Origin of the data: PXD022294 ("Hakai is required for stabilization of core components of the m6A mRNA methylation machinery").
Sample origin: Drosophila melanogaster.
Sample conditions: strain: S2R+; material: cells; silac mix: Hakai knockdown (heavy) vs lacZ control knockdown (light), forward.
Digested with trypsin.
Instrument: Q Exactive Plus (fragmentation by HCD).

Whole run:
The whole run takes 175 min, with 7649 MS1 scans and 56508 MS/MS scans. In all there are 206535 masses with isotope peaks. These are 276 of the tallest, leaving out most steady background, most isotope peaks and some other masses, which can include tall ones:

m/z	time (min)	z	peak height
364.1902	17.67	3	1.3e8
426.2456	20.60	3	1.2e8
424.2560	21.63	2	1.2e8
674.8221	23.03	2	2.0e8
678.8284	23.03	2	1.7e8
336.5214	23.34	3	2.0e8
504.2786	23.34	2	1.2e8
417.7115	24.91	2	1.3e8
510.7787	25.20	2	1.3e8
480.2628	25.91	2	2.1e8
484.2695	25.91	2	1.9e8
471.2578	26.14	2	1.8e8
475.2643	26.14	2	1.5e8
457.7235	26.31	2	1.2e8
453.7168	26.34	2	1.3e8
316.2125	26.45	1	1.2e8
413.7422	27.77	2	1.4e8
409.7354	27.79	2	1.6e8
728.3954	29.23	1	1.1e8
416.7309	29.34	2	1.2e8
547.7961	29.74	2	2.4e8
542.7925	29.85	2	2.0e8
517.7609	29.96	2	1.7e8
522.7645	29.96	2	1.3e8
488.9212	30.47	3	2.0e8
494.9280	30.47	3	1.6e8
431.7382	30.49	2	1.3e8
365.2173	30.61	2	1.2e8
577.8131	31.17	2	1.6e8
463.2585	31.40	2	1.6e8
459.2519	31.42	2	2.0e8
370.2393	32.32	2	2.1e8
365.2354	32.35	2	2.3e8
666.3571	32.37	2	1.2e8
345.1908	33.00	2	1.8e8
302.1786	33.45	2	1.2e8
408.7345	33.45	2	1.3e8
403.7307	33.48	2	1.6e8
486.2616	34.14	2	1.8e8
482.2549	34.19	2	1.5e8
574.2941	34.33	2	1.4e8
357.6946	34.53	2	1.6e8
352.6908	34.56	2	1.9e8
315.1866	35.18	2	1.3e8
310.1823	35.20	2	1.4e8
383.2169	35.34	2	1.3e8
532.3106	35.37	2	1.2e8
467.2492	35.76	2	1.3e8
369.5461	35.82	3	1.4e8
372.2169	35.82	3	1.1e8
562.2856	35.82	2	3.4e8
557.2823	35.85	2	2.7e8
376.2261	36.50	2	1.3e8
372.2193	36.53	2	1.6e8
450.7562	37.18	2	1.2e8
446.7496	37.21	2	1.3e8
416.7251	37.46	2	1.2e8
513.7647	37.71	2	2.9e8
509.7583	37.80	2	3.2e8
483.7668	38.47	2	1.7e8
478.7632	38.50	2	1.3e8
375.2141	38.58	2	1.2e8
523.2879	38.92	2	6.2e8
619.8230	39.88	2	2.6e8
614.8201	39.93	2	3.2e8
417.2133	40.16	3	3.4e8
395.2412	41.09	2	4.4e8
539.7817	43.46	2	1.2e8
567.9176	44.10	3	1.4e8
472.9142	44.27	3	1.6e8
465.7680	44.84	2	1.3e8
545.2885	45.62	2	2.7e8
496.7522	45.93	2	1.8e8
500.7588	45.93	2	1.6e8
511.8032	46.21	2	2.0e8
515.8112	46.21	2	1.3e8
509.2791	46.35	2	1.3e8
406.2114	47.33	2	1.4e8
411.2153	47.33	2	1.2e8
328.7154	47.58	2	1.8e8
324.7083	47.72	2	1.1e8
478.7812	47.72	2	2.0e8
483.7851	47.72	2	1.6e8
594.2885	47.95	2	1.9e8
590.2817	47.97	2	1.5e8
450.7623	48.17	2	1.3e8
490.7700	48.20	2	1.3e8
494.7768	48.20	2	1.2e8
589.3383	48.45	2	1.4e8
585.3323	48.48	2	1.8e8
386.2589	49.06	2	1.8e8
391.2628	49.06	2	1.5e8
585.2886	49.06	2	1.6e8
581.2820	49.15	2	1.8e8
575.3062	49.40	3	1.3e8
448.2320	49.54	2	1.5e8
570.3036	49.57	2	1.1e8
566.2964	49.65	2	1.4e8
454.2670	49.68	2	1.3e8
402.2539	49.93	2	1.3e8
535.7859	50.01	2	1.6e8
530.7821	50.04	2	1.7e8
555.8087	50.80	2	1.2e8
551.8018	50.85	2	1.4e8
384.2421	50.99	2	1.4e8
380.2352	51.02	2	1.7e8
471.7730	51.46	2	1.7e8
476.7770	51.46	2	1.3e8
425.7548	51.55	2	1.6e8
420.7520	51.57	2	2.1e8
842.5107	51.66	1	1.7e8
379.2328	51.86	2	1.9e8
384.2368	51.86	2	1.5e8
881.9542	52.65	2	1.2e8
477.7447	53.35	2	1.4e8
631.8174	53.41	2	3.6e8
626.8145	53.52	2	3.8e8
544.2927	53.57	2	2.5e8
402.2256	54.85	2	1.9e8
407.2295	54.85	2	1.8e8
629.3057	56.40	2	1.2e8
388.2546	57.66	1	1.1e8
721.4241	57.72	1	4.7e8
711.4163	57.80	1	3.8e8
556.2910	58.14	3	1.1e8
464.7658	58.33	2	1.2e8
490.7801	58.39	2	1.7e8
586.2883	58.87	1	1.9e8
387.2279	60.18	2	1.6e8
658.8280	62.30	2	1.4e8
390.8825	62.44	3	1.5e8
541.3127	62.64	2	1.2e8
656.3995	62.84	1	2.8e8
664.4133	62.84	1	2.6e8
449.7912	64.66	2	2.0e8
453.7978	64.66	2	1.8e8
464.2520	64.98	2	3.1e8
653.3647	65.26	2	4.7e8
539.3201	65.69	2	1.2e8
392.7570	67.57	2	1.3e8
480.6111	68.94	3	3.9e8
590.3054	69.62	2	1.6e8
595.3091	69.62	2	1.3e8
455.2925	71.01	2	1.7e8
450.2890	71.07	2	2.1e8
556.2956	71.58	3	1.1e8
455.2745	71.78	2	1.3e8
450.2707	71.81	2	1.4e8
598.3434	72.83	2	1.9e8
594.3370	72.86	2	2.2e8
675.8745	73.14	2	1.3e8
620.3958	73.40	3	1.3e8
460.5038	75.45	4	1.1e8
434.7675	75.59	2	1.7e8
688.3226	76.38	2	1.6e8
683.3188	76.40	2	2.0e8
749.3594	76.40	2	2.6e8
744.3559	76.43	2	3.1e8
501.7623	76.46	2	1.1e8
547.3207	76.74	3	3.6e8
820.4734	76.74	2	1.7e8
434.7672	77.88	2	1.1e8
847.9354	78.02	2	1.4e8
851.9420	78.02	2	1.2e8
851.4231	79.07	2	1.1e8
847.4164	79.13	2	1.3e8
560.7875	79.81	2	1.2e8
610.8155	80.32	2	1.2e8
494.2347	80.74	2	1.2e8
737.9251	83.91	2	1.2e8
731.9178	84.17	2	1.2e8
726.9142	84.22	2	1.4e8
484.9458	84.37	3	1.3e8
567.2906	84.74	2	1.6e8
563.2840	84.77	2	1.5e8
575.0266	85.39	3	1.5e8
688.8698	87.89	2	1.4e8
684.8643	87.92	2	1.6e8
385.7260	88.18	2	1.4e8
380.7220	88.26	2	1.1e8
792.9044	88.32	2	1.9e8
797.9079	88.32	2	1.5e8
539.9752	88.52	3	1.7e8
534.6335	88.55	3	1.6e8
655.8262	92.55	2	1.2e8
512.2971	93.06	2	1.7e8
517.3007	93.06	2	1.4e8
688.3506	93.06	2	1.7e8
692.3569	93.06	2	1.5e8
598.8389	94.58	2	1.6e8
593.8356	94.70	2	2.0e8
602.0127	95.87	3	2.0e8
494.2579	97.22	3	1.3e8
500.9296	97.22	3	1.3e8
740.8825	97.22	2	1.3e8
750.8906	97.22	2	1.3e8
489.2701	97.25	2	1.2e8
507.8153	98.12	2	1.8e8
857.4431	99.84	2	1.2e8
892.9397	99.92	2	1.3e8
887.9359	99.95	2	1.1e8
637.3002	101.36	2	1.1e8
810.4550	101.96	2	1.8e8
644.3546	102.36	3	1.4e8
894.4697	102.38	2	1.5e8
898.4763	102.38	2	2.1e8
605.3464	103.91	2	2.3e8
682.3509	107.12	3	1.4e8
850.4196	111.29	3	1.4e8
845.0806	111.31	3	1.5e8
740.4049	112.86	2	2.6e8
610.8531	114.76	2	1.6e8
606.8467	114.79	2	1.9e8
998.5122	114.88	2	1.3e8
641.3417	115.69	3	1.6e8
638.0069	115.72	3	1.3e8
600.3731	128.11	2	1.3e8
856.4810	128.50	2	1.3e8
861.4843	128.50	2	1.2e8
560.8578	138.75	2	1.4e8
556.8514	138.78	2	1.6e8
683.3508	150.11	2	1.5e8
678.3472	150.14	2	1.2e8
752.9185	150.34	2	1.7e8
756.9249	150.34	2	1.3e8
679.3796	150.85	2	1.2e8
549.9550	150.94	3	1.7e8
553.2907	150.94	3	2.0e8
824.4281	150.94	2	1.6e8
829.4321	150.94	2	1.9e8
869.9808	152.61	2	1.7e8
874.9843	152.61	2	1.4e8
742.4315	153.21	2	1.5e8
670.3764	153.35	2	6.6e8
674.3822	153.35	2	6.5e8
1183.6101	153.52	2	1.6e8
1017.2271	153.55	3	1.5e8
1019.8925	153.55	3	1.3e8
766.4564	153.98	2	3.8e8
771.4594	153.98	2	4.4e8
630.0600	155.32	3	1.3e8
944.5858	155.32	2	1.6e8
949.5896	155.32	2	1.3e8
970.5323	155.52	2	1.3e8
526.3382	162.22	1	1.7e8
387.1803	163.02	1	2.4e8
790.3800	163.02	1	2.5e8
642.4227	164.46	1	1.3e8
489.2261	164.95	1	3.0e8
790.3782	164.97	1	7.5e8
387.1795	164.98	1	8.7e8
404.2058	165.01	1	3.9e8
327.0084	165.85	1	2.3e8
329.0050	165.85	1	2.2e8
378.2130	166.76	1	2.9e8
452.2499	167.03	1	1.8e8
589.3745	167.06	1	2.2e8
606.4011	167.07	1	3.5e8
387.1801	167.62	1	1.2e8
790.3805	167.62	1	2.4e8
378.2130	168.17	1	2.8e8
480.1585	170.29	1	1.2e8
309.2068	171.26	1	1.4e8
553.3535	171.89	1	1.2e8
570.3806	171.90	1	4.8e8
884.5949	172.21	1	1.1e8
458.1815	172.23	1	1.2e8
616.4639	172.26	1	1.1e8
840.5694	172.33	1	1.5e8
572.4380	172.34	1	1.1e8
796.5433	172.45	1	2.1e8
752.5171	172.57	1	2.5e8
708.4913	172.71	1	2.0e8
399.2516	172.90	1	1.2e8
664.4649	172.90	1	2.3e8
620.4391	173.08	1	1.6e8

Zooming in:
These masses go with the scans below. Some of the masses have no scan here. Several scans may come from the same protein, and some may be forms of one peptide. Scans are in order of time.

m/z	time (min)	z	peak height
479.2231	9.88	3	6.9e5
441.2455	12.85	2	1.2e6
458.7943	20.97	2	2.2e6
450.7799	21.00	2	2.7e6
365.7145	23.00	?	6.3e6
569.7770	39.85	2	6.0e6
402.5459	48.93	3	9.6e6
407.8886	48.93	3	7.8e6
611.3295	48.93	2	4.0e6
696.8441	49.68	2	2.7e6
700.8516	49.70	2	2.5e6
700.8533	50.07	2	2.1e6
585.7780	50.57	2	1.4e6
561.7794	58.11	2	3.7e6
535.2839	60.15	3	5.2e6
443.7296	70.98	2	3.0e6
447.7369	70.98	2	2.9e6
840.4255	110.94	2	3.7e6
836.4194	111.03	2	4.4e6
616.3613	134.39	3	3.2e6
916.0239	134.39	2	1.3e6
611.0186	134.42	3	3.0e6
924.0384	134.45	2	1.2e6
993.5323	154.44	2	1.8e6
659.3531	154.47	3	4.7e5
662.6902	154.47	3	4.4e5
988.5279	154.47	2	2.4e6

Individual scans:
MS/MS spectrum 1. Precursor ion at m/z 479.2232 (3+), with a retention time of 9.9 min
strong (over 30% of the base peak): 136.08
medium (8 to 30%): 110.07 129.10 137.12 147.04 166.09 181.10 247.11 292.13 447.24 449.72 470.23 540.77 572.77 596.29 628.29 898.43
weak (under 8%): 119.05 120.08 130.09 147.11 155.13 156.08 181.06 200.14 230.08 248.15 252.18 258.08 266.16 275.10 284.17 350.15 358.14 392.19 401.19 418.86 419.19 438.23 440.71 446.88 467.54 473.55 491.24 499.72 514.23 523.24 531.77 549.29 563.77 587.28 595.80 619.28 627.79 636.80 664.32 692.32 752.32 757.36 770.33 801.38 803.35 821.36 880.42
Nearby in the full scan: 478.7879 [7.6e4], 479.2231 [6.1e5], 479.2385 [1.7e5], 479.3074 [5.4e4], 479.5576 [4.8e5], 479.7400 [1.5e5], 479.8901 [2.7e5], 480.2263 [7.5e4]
Putative peptide: YQVM(+15.99)PHDHQHK, probability 0.99
Source protein: Multifunctional fusion protein (P5CDh1, Q8T3P0)
Peaks accounted for:
- immonium H, 110.07
- y1-18, 129.10
- y1-17, 130.09
- immonium Y, 136.08
- y1, 147.11
- int(VM(+15.99)), 247.11
- y2-18, 266.16
- b2-17, 275.10
- y2, 284.17
- b2, 292.13
- int(PHD), 350.15
- y6-18^2, 392.19
- y6^2, 401.19
- y7-18^2, 440.71
- y7^2, 449.72
- p-17^3, 473.55
- y8-64^2, 491.24
- y8-18^2, 514.23
- y8^2, 523.24
- y9-64^2, 540.77
- y4, 549.29
- y9-18^2, 563.77
- y9^2, 572.77
- y10-18^2, 627.79
- y10-17^2, 628.29
- y10^2, 636.80
- y5, 664.32
- int(PHDHQH), 752.32
- y6, 801.38
- y7-18, 880.42
- y7, 898.43

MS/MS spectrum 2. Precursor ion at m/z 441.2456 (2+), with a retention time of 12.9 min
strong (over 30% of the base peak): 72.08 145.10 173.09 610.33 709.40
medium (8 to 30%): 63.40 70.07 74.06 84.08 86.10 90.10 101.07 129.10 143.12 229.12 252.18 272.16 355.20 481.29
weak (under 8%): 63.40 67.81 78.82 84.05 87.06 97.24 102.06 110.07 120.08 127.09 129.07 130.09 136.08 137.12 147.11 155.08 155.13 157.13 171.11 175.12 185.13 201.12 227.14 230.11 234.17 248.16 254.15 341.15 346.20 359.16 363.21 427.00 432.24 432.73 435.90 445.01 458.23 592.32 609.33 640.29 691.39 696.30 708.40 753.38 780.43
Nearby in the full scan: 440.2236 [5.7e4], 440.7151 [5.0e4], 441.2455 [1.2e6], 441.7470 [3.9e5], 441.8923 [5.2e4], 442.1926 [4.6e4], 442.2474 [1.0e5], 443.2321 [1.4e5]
Putative peptide: TAVETQPK(+8.01), probability 0.99
Source protein: Multifunctional fusion protein (P5CDh1, Q8T3P0)
Peaks accounted for:
- immonium P, 70.07
- immonium V, 72.08
- a1, 74.06
- immonium E-18, 84.05
- immonium Q, 101.07
- immonium E, 102.06
- y1-18, 137.12
- int(AV-28), 143.12
- a2, 145.10
- b2-18, 155.08
- y1, 155.13
- int(AV), 171.11
- b2, 173.09
- int(VE-28), 201.12
- int(VE), 229.12
- int(TQ), 230.11
- y2-18, 234.17
- y2, 252.18
- b3-18, 254.15
- b3, 272.16
- int(ETQ-18), 341.15
- y6-18^2, 346.20
- y6^2, 355.20
- int(ETQ), 359.16
- y3-17, 363.21
- p-18^2, 432.24
- p-17^2, 432.73
- int(VETQ), 458.23
- y4, 481.29
- y5-18, 592.32
- y5, 610.33
- y6-18, 691.39
- y6, 709.40
- y7, 780.43

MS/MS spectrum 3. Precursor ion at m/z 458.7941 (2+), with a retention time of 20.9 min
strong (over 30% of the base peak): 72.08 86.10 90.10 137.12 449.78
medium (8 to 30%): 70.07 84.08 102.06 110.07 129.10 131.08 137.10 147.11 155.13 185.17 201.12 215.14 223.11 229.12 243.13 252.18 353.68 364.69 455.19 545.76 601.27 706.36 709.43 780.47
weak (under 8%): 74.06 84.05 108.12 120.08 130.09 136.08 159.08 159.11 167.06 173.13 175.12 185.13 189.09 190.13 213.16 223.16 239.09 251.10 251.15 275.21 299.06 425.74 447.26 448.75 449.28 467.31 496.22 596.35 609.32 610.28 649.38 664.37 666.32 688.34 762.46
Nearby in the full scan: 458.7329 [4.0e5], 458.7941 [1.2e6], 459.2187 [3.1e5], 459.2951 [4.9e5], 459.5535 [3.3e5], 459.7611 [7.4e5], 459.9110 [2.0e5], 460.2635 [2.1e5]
Putative peptide: K(+8.01)ALEQALK(+8.01), probability 0.85
Source protein: Multifunctional fusion protein (P5CDh1, Q8T3P0)
Peaks accounted for:
- immonium E-18, 84.05
- immonium L/I, 86.10
- immonium E, 102.06
- y1-18, 137.12
- y1, 155.13
- y4, 467.31
- y5, 596.35
- b6, 649.38
- y6, 709.43
- b7, 762.46
- y7, 780.47

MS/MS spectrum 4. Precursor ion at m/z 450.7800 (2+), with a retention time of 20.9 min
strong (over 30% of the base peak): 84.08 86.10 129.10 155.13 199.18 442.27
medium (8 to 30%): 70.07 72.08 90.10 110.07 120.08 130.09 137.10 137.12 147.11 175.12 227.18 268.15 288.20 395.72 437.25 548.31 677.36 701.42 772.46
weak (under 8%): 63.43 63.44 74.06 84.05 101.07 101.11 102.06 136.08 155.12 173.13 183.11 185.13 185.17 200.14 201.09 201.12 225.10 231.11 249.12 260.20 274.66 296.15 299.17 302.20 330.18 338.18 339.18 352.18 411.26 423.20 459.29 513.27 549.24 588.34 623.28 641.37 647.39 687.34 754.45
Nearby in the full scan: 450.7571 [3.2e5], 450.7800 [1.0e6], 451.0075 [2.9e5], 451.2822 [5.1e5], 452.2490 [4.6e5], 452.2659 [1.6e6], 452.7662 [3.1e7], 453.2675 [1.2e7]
Putative peptide: KALEQALK, probability 0.99
Source protein: Multifunctional fusion protein (P5CDh1, Q8T3P0)
Peaks accounted for:
- immonium E-18, 84.05
- immonium K-17, 84.08
- immonium L/I, 86.10
- immonium Q, 101.07
- a1, 101.11
- immonium E, 102.06
- y1-18, 129.10
- y1-17, 130.09
- y1, 147.11
- b2-17, 183.11
- b2, 200.14
- y2, 260.20
- b4, 442.27
- y4, 459.29
- y5, 588.34
- b6, 641.37
- y6, 701.42
- b7, 754.45
- y7, 772.46

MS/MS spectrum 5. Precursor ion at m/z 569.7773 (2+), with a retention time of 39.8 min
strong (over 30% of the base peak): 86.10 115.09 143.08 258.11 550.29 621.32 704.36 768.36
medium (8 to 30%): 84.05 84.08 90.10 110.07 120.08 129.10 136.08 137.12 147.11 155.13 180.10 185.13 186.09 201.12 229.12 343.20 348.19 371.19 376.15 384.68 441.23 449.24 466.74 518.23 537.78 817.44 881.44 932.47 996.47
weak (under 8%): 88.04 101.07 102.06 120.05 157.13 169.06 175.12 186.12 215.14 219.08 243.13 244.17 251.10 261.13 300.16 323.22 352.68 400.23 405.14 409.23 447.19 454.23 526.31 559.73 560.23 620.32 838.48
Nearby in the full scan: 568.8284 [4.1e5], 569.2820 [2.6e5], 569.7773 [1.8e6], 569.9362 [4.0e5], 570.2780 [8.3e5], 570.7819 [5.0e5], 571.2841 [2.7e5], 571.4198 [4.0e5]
Putative peptide: AADLM(+15.99)ATTYR(+10.01), probability 0.99
Source protein: Multifunctional fusion protein (P5CDh1, Q8T3P0)
Peaks accounted for:
- immonium L/I, 86.10
- immonium D, 88.04
- a2, 115.09
- immonium Y, 136.08
- b2, 143.08
- y1, 185.13
- int(DL-28), 201.12
- int(M(+15.99)A), 219.08
- int(DL), 229.12
- b3, 258.11
- int(LM(+15.99)), 261.13
- int(ADL), 300.16
- a4, 343.20
- y2, 348.19
- y6-64^2, 352.68
- b4, 371.19
- int(DLM(+15.99)), 376.15
- y6^2, 384.68
- y7-64^2, 409.23
- y7^2, 441.23
- int(ADLM(+15.99)), 447.19
- y3, 449.24
- b5-64, 454.23
- b5, 518.23
- p-64^2, 537.78
- y4, 550.29
- y5, 621.32
- y6-64, 704.36
- y6, 768.36
- y7-64, 817.44
- y7, 881.44
- y8-64, 932.47
- y8, 996.47

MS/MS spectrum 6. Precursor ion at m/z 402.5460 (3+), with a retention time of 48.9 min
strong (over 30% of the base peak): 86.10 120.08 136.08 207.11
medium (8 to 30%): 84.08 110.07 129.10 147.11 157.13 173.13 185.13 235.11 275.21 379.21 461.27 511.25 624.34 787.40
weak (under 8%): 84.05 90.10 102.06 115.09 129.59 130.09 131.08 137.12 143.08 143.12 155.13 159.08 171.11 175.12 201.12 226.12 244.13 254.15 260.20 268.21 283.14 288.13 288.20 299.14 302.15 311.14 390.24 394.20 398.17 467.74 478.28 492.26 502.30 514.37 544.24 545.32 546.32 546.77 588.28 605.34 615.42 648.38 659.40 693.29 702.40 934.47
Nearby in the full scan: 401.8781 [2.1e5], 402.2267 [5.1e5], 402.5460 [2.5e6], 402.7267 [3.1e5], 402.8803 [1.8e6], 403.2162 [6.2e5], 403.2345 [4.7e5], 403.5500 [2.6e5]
Putative peptide: LASFYYADKK, probability 0.99
Source protein: Multifunctional fusion protein (P5CDh1, Q8T3P0)
Peaks accounted for:
- immonium K-17, 84.08
- immonium L/I, 86.10
- immonium F, 120.08
- y1-18, 129.10
- y2-17^2, 129.59
- y1-17, 130.09
- int(AS-28), 131.08
- immonium Y, 136.08
- y1, 147.11
- a2, 157.13
- int(AS), 159.08
- b2, 185.13
- int(SF-28), 207.11
- int(SF), 235.11
- int(DK), 244.13
- b3-18, 254.15
- y2, 275.21
- int(FY-28), 283.14
- int(FY), 311.14
- y3, 390.24
- y6^2, 394.20
- int(SFY), 398.17
- y4, 461.27
- y7^2, 467.74
- y8^2, 511.25
- y9^2, 546.77
- y5, 624.34
- y6, 787.40
- y7, 934.47

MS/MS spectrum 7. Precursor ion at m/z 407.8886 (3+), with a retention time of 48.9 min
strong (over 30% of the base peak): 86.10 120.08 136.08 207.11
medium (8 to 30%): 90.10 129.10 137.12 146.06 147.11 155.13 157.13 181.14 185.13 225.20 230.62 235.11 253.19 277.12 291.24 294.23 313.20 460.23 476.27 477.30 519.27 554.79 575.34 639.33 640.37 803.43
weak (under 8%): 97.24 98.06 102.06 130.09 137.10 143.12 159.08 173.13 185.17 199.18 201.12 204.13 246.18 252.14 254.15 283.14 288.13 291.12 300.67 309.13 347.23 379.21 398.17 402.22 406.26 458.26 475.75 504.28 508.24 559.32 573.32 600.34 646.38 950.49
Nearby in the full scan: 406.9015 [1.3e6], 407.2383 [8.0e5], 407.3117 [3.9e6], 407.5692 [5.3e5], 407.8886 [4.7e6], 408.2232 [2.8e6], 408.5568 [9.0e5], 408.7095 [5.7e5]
Relative to scan 6, the neutral mass is about 16.03 Da heavier. Shared peaks include scan 6's b2. Moved by the same mass: that scan's y2 to 291.24, y3 to 406.26, y4 to 477.30, y5 to 640.37, y6 to 803.43.
Putative peptide: LASFYYADK(+8.01)K(+8.01), probability 0.99
Source protein: Multifunctional fusion protein (P5CDh1, Q8T3P0)
Peaks accounted for:
- immonium L/I, 86.10
- immonium F, 120.08
- immonium Y, 136.08
- y1-18, 137.12
- y1, 155.13
- a2, 157.13
- int(AS), 159.08
- b2, 185.13
- int(SF-28), 207.11
- int(SF), 235.11
- int(DK(+8.01)), 252.14
- b3-18, 254.15
- y2, 291.24
- int(SFY), 398.17
- y6^2, 402.22
- y3, 406.26
- y7^2, 475.75
- y4, 477.30
- y8^2, 519.27
- y9^2, 554.79
- y5, 640.37
- y6, 803.43
- y7, 950.49

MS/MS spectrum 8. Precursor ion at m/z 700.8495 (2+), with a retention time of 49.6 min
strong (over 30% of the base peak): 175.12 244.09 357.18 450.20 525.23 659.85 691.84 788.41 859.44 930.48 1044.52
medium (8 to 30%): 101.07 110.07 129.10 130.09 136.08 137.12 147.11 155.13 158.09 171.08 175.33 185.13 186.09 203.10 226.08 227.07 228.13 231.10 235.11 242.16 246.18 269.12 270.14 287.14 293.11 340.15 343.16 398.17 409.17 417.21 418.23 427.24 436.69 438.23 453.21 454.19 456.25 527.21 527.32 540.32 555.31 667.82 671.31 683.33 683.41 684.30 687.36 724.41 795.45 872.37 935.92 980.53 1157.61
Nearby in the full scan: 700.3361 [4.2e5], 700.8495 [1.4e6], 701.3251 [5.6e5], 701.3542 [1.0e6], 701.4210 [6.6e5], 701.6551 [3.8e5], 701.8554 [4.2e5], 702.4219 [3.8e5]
Putative peptide: QDLNAATM(+15.99)LGQSK(+8.01), probability 0.99
Source protein: Multifunctional fusion protein (P5CDh1, Q8T3P0)
Peaks accounted for:
- a1, 101.07
- y1-18, 137.12
- y1, 155.13
- int(NA-28), 158.09
- int(NA), 186.09
- b2-18, 226.08
- b2-17, 227.07
- int(LN), 228.13
- y2, 242.16
- b2, 244.09
- b3-17, 340.15
- int(DLN), 343.16
- b3, 357.18
- y4, 427.24
- b4-18, 453.21
- b4-17, 454.19
- b5-17, 525.23
- y5, 540.32
- y6, 687.36
- p-18^2, 691.84
- y7-64, 724.41
- y7, 788.41
- y8-64, 795.45
- y8, 859.44
- y9, 930.48
- y10-64, 980.53
- y10, 1044.52
- y11, 1157.61

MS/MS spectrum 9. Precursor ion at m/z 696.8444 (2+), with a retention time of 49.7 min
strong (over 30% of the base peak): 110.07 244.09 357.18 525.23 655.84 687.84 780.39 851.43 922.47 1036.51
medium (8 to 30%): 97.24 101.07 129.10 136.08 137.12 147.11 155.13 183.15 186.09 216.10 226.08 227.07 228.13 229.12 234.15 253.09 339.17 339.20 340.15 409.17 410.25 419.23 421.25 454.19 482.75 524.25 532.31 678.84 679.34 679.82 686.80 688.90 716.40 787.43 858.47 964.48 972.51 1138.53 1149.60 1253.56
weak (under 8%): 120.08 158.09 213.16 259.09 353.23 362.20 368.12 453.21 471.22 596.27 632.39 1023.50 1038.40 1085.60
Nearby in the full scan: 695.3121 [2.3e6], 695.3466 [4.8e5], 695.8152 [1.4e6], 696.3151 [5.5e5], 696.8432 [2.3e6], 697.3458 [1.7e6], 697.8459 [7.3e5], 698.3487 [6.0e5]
Compared with scan 8, this peptide measures about 8.01 Da lighter. Shared peaks include that scan's b2 and b3. Shifted by that mass: scan 8's y1 to 147.11, y2 to 234.15, y4 to 419.23, y5 to 532.31, y6 to 679.34.
Putative peptide: QDLNAATM(+15.99)LGQSK, probability 0.99
Source protein: Multifunctional fusion protein (P5CDh1, Q8T3P0)
Peaks accounted for:
- a1, 101.07
- y1-18, 129.10
- y1, 147.11
- int(NA-28), 158.09
- int(NA), 186.09
- a2, 216.10
- b2-18, 226.08
- b2-17, 227.07
- int(LN), 228.13
- int(DL), 229.12
- y2, 234.15
- b2, 244.09
- b3-18, 339.17
- b3-17, 340.15
- b3, 357.18
- y3, 362.20
- y4, 419.23
- b4-18, 453.21
- b4-17, 454.19
- b4, 471.22
- b5-18, 524.25
- b5-17, 525.23
- y5, 532.31
- b6-17, 596.27
- y6, 679.34
- p-18^2, 687.84
- y7-64, 716.40
- y7, 780.39
- y8-64, 787.43
- y8, 851.43
- y9-64, 858.47
- y9, 922.47
- y10-64, 972.51
- y10, 1036.51
- y11-64, 1085.60
- y11, 1149.60

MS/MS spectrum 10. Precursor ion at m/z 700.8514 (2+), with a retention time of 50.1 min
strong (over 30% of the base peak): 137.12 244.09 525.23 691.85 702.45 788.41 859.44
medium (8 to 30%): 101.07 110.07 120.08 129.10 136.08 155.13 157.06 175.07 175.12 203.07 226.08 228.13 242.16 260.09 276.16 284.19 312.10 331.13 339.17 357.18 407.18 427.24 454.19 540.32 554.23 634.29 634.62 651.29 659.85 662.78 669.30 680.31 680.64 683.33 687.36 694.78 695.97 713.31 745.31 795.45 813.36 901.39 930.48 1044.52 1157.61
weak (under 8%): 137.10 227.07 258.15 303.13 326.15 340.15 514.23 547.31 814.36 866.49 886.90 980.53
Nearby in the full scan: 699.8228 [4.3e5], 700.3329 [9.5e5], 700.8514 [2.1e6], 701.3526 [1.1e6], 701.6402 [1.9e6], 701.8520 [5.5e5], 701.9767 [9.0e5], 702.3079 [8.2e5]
The same precursor as scan 8 and at about the same time. Shared peaks include that scan's y4, y5, y6, y7, y8, y9, y10 and y11.
Putative peptide: QDLNAATM(+15.99)LGQSK(+8.01), probability 0.99
Source protein: Multifunctional fusion protein (P5CDh1, Q8T3P0)
Peaks accounted for:
- a1, 101.07
- y1-18, 137.12
- y1, 155.13
- b2-18, 226.08
- b2-17, 227.07
- int(LN), 228.13
- y2, 242.16
- b2, 244.09
- b3-18, 339.17
- b3-17, 340.15
- b3, 357.18
- y4, 427.24
- b4-17, 454.19
- b5-17, 525.23
- y5, 540.32
- y6, 687.36
- p-18^2, 691.85
- y7, 788.41
- y8-64, 795.45
- y8, 859.44
- y9-64, 866.49
- y9, 930.48
- y10-64, 980.53
- y10, 1044.52
- y11, 1157.61

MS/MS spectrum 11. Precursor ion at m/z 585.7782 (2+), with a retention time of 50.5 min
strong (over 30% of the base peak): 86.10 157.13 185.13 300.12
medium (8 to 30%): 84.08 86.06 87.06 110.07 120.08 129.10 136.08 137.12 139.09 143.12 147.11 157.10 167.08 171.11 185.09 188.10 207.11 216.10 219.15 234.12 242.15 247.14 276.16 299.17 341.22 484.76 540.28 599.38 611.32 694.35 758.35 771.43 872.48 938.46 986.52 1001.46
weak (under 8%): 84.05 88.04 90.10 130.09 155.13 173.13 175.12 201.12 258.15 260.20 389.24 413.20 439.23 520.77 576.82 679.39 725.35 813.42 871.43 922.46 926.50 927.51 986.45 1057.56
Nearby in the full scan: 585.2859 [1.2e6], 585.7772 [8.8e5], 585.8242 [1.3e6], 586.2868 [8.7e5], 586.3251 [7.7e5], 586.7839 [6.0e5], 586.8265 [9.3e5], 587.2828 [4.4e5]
Putative peptide: (+42.01)-AADLM(+15.99)ATTYR, probability 0.85
Source protein: Multifunctional fusion protein (P5CDh1, Q8T3P0)
Peaks accounted for:
- a1, 86.06
- immonium L/I, 86.10
- immonium D, 88.04
- immonium Y, 136.08
- a2, 157.10
- b2-18, 167.08
- y1, 175.12
- b2, 185.09
- b3, 300.12
- b4, 413.20
- y3, 439.23
- y4, 540.28
- y5, 611.32
- y6-64, 694.35
- y6, 758.35
- y7, 871.43
- y8-64, 922.46

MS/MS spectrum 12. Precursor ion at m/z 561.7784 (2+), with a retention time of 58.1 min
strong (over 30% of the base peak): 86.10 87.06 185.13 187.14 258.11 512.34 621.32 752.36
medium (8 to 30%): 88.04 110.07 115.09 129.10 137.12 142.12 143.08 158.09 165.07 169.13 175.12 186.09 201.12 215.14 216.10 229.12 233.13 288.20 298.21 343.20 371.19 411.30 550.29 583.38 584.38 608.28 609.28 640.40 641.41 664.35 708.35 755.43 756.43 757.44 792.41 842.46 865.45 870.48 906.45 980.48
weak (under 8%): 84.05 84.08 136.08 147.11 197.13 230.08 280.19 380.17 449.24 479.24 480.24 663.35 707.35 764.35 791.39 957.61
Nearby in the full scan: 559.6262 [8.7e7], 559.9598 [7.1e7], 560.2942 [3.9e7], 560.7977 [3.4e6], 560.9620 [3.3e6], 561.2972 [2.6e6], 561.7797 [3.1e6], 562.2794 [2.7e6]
Relative to scan 5, the neutral mass is about 16.00 Da lighter. Recurring here: that scan's b2, b3, b4, y1, y3, y4 and y5. Shifted by that mass: scan 5's y6 to 752.36, y7 to 865.45, y8 to 980.48.
Putative peptide: AADLMATTYR(+10.01), probability 0.99
Source protein: Multifunctional fusion protein (P5CDh1, Q8T3P0)
Peaks accounted for:
- immonium L/I, 86.10
- immonium D, 88.04
- a2, 115.09
- immonium Y, 136.08
- b2, 143.08
- y1, 185.13
- b3, 258.11
- a4, 343.20
- b4, 371.19
- y3, 449.24
- y4, 550.29
- y5, 621.32
- y6, 752.36
- y7, 865.45
- y8, 980.48

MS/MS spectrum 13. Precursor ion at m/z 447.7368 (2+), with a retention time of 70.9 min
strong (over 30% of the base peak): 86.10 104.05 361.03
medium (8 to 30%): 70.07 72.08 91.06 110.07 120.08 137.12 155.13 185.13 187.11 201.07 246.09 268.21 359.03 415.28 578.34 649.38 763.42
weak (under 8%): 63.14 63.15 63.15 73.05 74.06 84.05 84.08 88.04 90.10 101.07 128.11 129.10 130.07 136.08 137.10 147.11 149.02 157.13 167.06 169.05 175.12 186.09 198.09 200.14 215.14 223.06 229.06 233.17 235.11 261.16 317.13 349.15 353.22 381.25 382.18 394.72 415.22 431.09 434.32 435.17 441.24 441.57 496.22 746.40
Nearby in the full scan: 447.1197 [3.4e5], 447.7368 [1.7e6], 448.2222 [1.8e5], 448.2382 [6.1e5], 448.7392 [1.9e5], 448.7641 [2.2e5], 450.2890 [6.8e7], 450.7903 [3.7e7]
Putative peptide: MNAYFLK(+8.01), probability 0.99
Source protein: Multifunctional fusion protein (P5CDh1, Q8T3P0)
Peaks accounted for:
- immonium L/I, 86.10
- immonium M, 104.05
- immonium F, 120.08
- immonium Y, 136.08
- y1-18, 137.12
- y1, 155.13
- int(NA), 186.09
- b2-17, 229.06
- int(FL-28), 233.17
- int(AY), 235.11
- b2, 246.09
- int(FL), 261.16
- y2, 268.21
- b3, 317.13
- int(NAY), 349.15
- int(AYF), 382.18
- y3, 415.28
- int(NAYF), 496.22
- y4, 578.34
- y5, 649.38
- y6-17, 746.40
- y6, 763.42

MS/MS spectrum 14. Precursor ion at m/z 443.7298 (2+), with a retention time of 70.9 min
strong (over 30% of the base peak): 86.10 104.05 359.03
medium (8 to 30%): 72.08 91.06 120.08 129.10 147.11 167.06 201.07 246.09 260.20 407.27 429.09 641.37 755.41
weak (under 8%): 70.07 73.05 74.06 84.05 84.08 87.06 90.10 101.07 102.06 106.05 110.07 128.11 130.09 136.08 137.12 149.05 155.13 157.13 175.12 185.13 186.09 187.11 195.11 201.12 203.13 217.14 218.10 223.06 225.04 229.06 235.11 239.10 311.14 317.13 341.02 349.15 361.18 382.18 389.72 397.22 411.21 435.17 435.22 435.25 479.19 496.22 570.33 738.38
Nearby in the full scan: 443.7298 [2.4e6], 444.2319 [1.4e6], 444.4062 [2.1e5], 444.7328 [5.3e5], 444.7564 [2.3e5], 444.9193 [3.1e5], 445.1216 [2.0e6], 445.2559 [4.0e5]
Against scan 13, this peptide measures about 8.01 Da lighter. The peaks in common include scan 13's b2 and b3. Moved by the same mass: scan 13's y1 to 147.11, y2 to 260.20, y3 to 407.27, y4 to 570.33, y5 to 641.37.
Putative peptide: MNAYFLK, probability 0.99
Source protein: Multifunctional fusion protein (P5CDh1, Q8T3P0)
Peaks accounted for:
- immonium K-17, 84.08
- immonium L/I, 86.10
- immonium N, 87.06
- immonium M, 104.05
- immonium F, 120.08
- y1-18, 129.10
- y1-17, 130.09
- immonium Y, 136.08
- y1, 147.11
- int(NA), 186.09
- a2, 218.10
- b2-17, 229.06
- int(AY), 235.11
- b2, 246.09
- y2, 260.20
- int(YF), 311.14
- b3, 317.13
- int(NAY), 349.15
- int(AYF), 382.18
- y3, 407.27
- p-17^2, 435.22
- int(NAYF), 496.22
- y4, 570.33
- y5, 641.37
- y6-17, 738.38
- y6, 755.41

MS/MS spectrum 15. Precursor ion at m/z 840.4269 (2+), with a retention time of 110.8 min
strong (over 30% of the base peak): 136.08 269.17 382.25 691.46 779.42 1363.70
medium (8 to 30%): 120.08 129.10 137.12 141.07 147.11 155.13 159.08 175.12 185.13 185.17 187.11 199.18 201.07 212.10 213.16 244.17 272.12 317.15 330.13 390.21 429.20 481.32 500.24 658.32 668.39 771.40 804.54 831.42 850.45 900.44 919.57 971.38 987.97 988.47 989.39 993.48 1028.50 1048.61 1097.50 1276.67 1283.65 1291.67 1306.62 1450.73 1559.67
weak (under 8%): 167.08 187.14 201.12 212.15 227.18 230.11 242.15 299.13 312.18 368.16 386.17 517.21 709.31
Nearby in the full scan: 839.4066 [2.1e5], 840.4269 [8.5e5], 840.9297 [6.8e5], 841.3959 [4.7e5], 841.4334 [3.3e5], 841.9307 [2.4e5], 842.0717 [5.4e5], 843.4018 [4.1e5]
Putative peptide: GTASSC(+125.05)EDIPIVIGGK(+8.01), probability 0.99
Source protein: Multifunctional fusion protein (P5CDh1, Q8T3P0)
Peaks accounted for:
- y1-18, 137.12
- b2-18, 141.07
- y1, 155.13
- b2, 159.08
- int(IV-28), 185.17
- b3-18, 212.10
- y2, 212.15
- int(IV), 213.16
- b3, 230.11
- y3, 269.17
- b4-18, 299.13
- b4, 317.15
- y4, 382.25
- b5-18, 386.17
- y5, 481.32
- y7, 691.46
- y8, 804.54
- p-18^2, 831.42
- y9, 919.57
- b9-18, 971.38
- b9, 989.39
- y10, 1048.61
- y11, 1276.67
- y12, 1363.70
- y13, 1450.73

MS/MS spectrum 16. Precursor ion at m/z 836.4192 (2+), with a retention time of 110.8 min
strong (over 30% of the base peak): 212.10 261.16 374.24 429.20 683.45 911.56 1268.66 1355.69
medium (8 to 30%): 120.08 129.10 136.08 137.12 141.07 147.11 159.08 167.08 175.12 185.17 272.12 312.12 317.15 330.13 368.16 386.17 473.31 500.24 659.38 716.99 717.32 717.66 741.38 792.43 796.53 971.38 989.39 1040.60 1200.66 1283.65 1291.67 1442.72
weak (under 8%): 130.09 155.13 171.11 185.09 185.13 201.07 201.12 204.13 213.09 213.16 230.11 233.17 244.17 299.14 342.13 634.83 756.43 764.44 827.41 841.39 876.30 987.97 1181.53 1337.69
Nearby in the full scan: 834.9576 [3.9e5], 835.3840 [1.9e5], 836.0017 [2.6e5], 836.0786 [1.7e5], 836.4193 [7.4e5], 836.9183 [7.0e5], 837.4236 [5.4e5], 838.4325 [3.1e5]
Compared with scan 15, this peptide measures about 8.02 Da lighter. The peaks in common include that scan's b2, b3, b4 and b9. Shifted by that mass: scan 15's y1 to 147.11, y2 to 204.13, y3 to 261.16, y4 to 374.24, y5 to 473.31.
Putative peptide: GTASSC(+125.05)EDIPIVIGGK, probability 0.99
Source protein: Multifunctional fusion protein (P5CDh1, Q8T3P0)
Peaks accounted for:
- y1-18, 129.10
- y1-17, 130.09
- b2-18, 141.07
- y1, 147.11
- b2, 159.08
- int(IG), 171.11
- int(IV-28), 185.17
- y2, 204.13
- b3-18, 212.10
- int(IV), 213.16
- b3, 230.11
- y3, 261.16
- b4-18, 299.14
- b4, 317.15
- y4, 374.24
- b5-18, 386.17
- y5, 473.31
- y11^2, 634.83
- y7, 683.45
- y8, 796.53
- p-18^2, 827.41
- b8, 876.30
- y9, 911.56
- b9-18, 971.38
- b9, 989.39
- y10, 1040.60
- y11, 1268.66
- y12-18, 1337.69
- y12, 1355.69
- y13, 1442.72

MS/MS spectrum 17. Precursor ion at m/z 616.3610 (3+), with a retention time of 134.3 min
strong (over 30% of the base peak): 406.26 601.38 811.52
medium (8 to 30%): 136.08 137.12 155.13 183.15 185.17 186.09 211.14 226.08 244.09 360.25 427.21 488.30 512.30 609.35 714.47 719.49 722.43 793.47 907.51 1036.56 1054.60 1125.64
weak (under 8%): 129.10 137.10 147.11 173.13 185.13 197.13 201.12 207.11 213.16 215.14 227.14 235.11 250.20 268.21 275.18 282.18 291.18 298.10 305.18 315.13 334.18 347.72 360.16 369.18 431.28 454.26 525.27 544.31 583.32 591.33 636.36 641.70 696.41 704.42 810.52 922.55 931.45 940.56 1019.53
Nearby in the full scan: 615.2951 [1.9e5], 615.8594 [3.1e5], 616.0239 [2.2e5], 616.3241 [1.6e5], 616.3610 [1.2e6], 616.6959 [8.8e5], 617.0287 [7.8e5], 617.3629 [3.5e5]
Putative peptide: LK(+8.01)DFPIANEPILGYLK(+8.01), probability 0.99
Source protein: Multifunctional fusion protein (P5CDh1, Q8T3P0)
Peaks accounted for:
- immonium Y, 136.08
- y1-18, 137.12
- y1, 155.13
- int(PI-28), 183.15
- int(IA), 185.13
- int(AN), 186.09
- int(PI), 211.14
- int(NE-18), 226.08
- int(NE), 244.09
- b2, 250.20
- y2, 268.21
- int(PIA), 282.18
- b5^2, 305.18
- int(ANE), 315.13
- int(LGY), 334.18
- int(DFP), 360.16
- y7^2, 406.26
- y3, 431.28
- b8^2, 454.26
- y4, 488.30
- b4, 512.30
- int(PIANE), 525.27
- int(PILGY), 544.31
- b5-18, 591.33
- y5, 601.38
- b5, 609.35
- b6-18, 704.42
- y6, 714.47
- b6, 722.43
- b7, 793.47
- y7, 811.52
- b8, 907.51
- y8-18, 922.55
- y8, 940.56
- b9-17, 1019.53
- b9, 1036.56
- y9, 1054.60
- y10, 1125.64

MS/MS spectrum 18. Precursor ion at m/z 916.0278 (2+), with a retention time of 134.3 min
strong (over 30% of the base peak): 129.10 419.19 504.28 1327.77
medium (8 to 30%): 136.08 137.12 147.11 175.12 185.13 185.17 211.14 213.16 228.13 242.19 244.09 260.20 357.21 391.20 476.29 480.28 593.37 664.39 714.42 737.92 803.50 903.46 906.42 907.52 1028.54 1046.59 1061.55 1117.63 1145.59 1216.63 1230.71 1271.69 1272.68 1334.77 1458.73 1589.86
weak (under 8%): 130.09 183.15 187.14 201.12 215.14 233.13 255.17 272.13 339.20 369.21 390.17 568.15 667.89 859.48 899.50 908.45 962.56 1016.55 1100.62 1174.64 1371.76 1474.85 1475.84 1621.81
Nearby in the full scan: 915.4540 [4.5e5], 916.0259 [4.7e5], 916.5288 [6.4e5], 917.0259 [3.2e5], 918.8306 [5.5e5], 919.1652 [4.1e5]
Putative peptide: LKDFPIANEPILGYLK, probability 0.99
Source protein: Multifunctional fusion protein (P5CDh1, Q8T3P0)
Peaks accounted for:
- y1-18, 129.10
- y1-17, 130.09
- immonium Y, 136.08
- y1, 147.11
- int(PI-28), 183.15
- int(IA), 185.13
- int(PI), 211.14
- b2, 242.19
- int(NE), 244.09
- y2, 260.20
- b3-18, 339.20
- b3, 357.21
- int(KDF), 391.20
- a4, 476.29
- y4, 480.28
- b4, 504.28
- y5, 593.37
- y12^2, 664.39
- b6, 714.42
- y13^2, 737.92
- y7, 803.50
- y15^2, 859.48
- b8, 899.50
- p-17^2, 907.52
- b9, 1028.54
- y9, 1046.59
- y10, 1117.63
- y11, 1230.71
- y12, 1327.77
- y13, 1474.85
- y13+i, 1475.84
- y14, 1589.86

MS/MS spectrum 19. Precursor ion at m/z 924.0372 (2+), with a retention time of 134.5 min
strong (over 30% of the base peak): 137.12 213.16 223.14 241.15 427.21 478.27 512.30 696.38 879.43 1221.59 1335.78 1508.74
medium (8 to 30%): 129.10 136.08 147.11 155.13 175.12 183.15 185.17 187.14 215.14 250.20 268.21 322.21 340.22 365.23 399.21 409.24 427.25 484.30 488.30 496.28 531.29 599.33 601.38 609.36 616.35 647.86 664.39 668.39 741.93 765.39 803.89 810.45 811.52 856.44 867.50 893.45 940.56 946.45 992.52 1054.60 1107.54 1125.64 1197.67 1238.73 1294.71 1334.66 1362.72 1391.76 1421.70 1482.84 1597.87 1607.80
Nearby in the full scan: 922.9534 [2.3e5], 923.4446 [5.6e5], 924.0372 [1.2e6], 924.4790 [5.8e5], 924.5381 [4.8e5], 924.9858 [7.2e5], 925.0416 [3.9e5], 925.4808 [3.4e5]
Same neutral mass as scan 17, at another charge and at about the same time. The peaks in common include that scan's y1, y2, y4, y5, y7, y8, y9 and y10.
Putative peptide: LK(+8.01)DFPIANEPILGYLK(+8.01), probability 0.99
Source protein: Multifunctional fusion protein (P5CDh1, Q8T3P0)
Peaks accounted for:
- immonium Y, 136.08
- y1-18, 137.12
- y1, 155.13
- b2, 250.20
- y2, 268.21
- b3, 365.23
- int(K(+8.01)DF), 399.21
- a4, 484.30
- y4, 488.30
- b4, 512.30
- y5, 601.38
- y12^2, 668.39
- y13^2, 741.93
- y7, 811.52
- y15^2, 867.50
- y8, 940.56
- y9, 1054.60
- y10, 1125.64
- y11, 1238.73
- y12, 1335.78
- y13, 1482.84
- y14, 1597.87

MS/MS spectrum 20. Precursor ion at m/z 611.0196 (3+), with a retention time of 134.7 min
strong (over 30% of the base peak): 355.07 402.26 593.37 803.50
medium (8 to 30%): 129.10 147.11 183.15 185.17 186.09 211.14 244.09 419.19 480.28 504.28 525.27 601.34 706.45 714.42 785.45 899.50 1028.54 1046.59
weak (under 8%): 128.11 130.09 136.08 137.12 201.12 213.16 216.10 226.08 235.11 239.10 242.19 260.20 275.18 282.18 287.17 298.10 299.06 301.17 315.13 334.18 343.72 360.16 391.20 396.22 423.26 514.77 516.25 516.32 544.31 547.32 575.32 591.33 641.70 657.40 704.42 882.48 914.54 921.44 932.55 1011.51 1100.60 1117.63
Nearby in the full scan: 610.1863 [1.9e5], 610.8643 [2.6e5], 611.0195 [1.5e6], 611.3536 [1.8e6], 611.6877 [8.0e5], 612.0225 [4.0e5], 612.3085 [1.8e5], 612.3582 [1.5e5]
The same neutral mass as scan 18, in a different charge state and at about the same time. Shared peaks include that scan's b9, y1, y2, y4, y5, y7, y9 and y10.
Putative peptide: LKDFPIANEPILGYLK, probability 0.99
Source protein: Multifunctional fusion protein (P5CDh1, Q8T3P0)
Peaks accounted for:
- y1-18, 129.10
- y1-17, 130.09
- immonium Y, 136.08
- y1, 147.11
- int(PI-28), 183.15
- int(AN), 186.09
- int(PI), 211.14
- int(NE-28), 216.10
- int(NE-18), 226.08
- b2, 242.19
- int(NE), 244.09
- y2, 260.20
- int(PIA), 282.18
- b5^2, 301.17
- int(ANE), 315.13
- int(LGY), 334.18
- int(DFP), 360.16
- int(KDF), 391.20
- int(PIAN), 396.22
- y7^2, 402.26
- y3, 423.26
- y4, 480.28
- b4, 504.28
- b9^2, 514.77
- int(PIANE), 525.27
- int(PILGY), 544.31
- y5, 593.37
- b5, 601.34
- int(PILGYL), 657.40
- y6, 706.45
- b6, 714.42
- b7, 785.45
- y7, 803.50
- b8-17, 882.48
- b8, 899.50
- y8-18, 914.54
- y8, 932.55
- b9-17, 1011.51
- b9, 1028.54
- y9, 1046.59
- y10-17, 1100.60
- y10, 1117.63

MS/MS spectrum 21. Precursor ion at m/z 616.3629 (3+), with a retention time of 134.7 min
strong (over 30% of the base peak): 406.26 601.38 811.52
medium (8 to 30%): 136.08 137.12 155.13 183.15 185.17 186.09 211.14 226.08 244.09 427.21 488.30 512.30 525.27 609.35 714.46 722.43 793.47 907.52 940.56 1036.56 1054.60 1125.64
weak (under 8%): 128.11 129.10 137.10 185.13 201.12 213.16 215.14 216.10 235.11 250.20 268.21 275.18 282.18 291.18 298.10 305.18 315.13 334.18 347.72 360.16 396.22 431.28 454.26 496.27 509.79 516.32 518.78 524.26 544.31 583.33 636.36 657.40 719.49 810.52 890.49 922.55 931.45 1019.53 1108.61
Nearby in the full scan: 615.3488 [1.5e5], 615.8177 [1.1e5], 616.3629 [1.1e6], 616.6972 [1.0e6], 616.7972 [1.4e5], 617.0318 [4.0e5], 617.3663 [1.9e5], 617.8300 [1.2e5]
Same precursor as scan 17 and at about the same time. The peaks in common include that scan's y4, y5, y6, y7, y7^2, y8, y9 and y10.
Putative peptide: LK(+8.01)DFPIANEPILGYLK(+8.01), probability 0.99
Source protein: Multifunctional fusion protein (P5CDh1, Q8T3P0)
Peaks accounted for:
- immonium Y, 136.08
- y1-18, 137.12
- y1, 155.13
- int(PI-28), 183.15
- int(IA), 185.13
- int(AN), 186.09
- int(PI), 211.14
- int(NE-28), 216.10
- int(NE-18), 226.08
- int(NE), 244.09
- b2, 250.20
- y2, 268.21
- int(PIA), 282.18
- b5^2, 305.18
- int(ANE), 315.13
- int(LGY), 334.18
- int(DFP), 360.16
- int(PIAN), 396.22
- y7^2, 406.26
- y3, 431.28
- b8^2, 454.26
- y4, 488.30
- b4, 512.30
- b9^2, 518.78
- int(PIANE), 525.27
- int(PILGY), 544.31
- y5, 601.38
- b5, 609.35
- int(PILGYL), 657.40
- y6, 714.46
- b6, 722.43
- b7, 793.47
- y7, 811.52
- b8-17, 890.49
- b8, 907.52
- y8-18, 922.55
- y8, 940.56
- b9-17, 1019.53
- b9, 1036.56
- y9, 1054.60
- y10-17, 1108.61
- y10, 1125.64

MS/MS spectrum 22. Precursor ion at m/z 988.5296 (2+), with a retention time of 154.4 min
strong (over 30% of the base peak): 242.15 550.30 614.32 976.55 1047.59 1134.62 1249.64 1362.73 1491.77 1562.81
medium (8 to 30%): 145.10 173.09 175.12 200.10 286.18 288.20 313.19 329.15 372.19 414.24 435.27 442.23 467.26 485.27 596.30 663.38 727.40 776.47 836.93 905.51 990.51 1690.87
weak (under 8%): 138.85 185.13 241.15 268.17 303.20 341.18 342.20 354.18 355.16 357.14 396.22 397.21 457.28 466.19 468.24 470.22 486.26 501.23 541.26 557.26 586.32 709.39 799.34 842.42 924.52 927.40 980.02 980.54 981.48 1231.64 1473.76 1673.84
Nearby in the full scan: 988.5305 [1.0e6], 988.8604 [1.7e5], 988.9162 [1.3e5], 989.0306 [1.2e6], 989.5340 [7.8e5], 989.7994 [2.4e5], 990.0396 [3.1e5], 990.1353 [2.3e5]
Putative peptide: TAIQAEIDSAAELIDFIR, probability 0.90
Source protein: Multifunctional fusion protein (P5CDh1, Q8T3P0)
Peaks accounted for:
- a2, 145.10
- b2, 173.09
- y1, 175.12
- int(AI), 185.13
- int(QA), 200.10
- int(IQ), 242.15
- b3-18, 268.17
- b3, 286.18
- y2, 288.20
- int(AIQ), 313.19
- int(QAE), 329.15
- int(LID), 342.20
- b4-18, 396.22
- b4-17, 397.21
- b4, 414.24
- y3, 435.27
- int(IQAE), 442.23
- a5, 457.28
- b5-18, 467.26
- b5-17, 468.24
- b5, 485.27
- y4, 550.30
- a6, 586.32
- b6-18, 596.30
- b6, 614.32
- y5, 663.38
- b7-18, 709.39
- b7, 727.40
- y6, 776.47
- y15-18^2, 836.93
- b8, 842.42
- y7, 905.51
- y8, 976.55
- y9, 1047.59
- y10, 1134.62
- y11-18, 1231.64
- y11, 1249.64
- y12, 1362.73
- y13-18, 1473.76
- y13, 1491.77
- y14, 1562.81
- y15-17, 1673.84
- y15, 1690.87

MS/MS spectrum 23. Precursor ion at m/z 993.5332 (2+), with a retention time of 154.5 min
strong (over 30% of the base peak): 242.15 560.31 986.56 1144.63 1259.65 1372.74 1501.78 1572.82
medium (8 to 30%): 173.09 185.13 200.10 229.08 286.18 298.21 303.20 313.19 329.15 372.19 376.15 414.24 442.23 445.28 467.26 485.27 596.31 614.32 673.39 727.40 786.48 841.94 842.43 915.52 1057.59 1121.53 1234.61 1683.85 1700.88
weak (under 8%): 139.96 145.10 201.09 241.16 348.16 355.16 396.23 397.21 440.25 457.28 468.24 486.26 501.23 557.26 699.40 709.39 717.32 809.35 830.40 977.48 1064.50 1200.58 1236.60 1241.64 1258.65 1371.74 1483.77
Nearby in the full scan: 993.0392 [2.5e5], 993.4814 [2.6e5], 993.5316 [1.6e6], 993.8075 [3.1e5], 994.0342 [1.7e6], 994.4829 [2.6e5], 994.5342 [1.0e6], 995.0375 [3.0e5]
Compared with scan 22, this peptide measures about 10.01 Da heavier. Shared peaks include that scan's b2, b3, b4, b5, b6, b7 and b8. Moved by the same mass: that scan's y1 to 185.13, y2 to 298.21, y3 to 445.28, y4 to 560.31, y5 to 673.39.
Putative peptide: TAIQAEIDSAAELIDFIR(+10.01), probability 0.90
Source protein: Multifunctional fusion protein (P5CDh1, Q8T3P0)
Peaks accounted for:
- a2, 145.10
- b2, 173.09
- y1, 185.13
- int(QA), 200.10
- int(AE), 201.09
- int(IQ), 242.15
- b3, 286.18
- y2, 298.21
- int(AIQ), 313.19
- int(QAE), 329.15
- b4-18, 396.23
- b4-17, 397.21
- b4, 414.24
- int(IQAE), 442.23
- y3, 445.28
- a5, 457.28
- b5-18, 467.26
- b5-17, 468.24
- b5, 485.27
- y4, 560.31
- b6-18, 596.31
- b6, 614.32
- y5, 673.39
- a7, 699.40
- b7-18, 709.39
- b7, 727.40
- y6, 786.48
- y15-18^2, 841.94
- b8, 842.43
- y7, 915.52
- y8, 986.56
- y9, 1057.59
- y10, 1144.63
- b12, 1200.58
- y11-18, 1241.64
- y11, 1259.65
- y12, 1372.74
- y13-18, 1483.77
- y13, 1501.78
- y14, 1572.82
- y15-17, 1683.85
- y15, 1700.88

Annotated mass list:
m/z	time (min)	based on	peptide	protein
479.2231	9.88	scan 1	YQVM(+15.99)PHDHQHK	P5CDh1
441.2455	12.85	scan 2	TAVETQPK(+8.01)	P5CDh1
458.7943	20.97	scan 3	K(+8.01)ALEQALK(+8.01)	P5CDh1
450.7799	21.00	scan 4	KALEQALK	P5CDh1
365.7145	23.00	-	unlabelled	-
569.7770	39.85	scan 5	AADLM(+15.99)ATTYR(+10.01)	P5CDh1
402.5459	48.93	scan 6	LASFYYADKK	P5CDh1
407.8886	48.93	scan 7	LASFYYADK(+8.01)K(+8.01)	P5CDh1
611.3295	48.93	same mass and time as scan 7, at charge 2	LASFYYADK(+8.01)K(+8.01)	P5CDh1
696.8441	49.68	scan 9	QDLNAATM(+15.99)LGQSK	P5CDh1
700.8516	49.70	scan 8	QDLNAATM(+15.99)LGQSK(+8.01)	P5CDh1
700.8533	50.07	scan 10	QDLNAATM(+15.99)LGQSK(+8.01)	P5CDh1
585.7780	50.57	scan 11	(+42.01)-AADLM(+15.99)ATTYR	P5CDh1
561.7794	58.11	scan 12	AADLMATTYR(+10.01)	P5CDh1
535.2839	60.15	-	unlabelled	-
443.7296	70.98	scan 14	MNAYFLK	P5CDh1
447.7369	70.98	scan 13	MNAYFLK(+8.01)	P5CDh1
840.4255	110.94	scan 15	GTASSC(+125.05)EDIPIVIGGK(+8.01)	P5CDh1
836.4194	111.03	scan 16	GTASSC(+125.05)EDIPIVIGGK	P5CDh1
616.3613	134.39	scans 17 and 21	LK(+8.01)DFPIANEPILGYLK(+8.01)	P5CDh1
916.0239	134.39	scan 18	LKDFPIANEPILGYLK	P5CDh1
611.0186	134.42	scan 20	LKDFPIANEPILGYLK	P5CDh1
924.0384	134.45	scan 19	LK(+8.01)DFPIANEPILGYLK(+8.01)	P5CDh1
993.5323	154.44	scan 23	TAIQAEIDSAAELIDFIR(+10.01)	P5CDh1
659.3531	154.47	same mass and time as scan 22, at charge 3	TAIQAEIDSAAELIDFIR	P5CDh1
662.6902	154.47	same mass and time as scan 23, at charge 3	TAIQAEIDSAAELIDFIR(+10.01)	P5CDh1
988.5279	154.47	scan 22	TAIQAEIDSAAELIDFIR	P5CDh1

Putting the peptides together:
- Scans 1, 2, 3, 4, 5, 6, 7, 8, 9, 10, 11, 12, 13, 14, 15, 16, 17, 18, 19, 20, 21, 22 and 23: 10 peptides of Multifunctional fusion protein (P5CDh1, Q8T3P0). These scans cover residues 36-51, 57-80, 89-109, 117-124 and 140-187 of its 574 residues.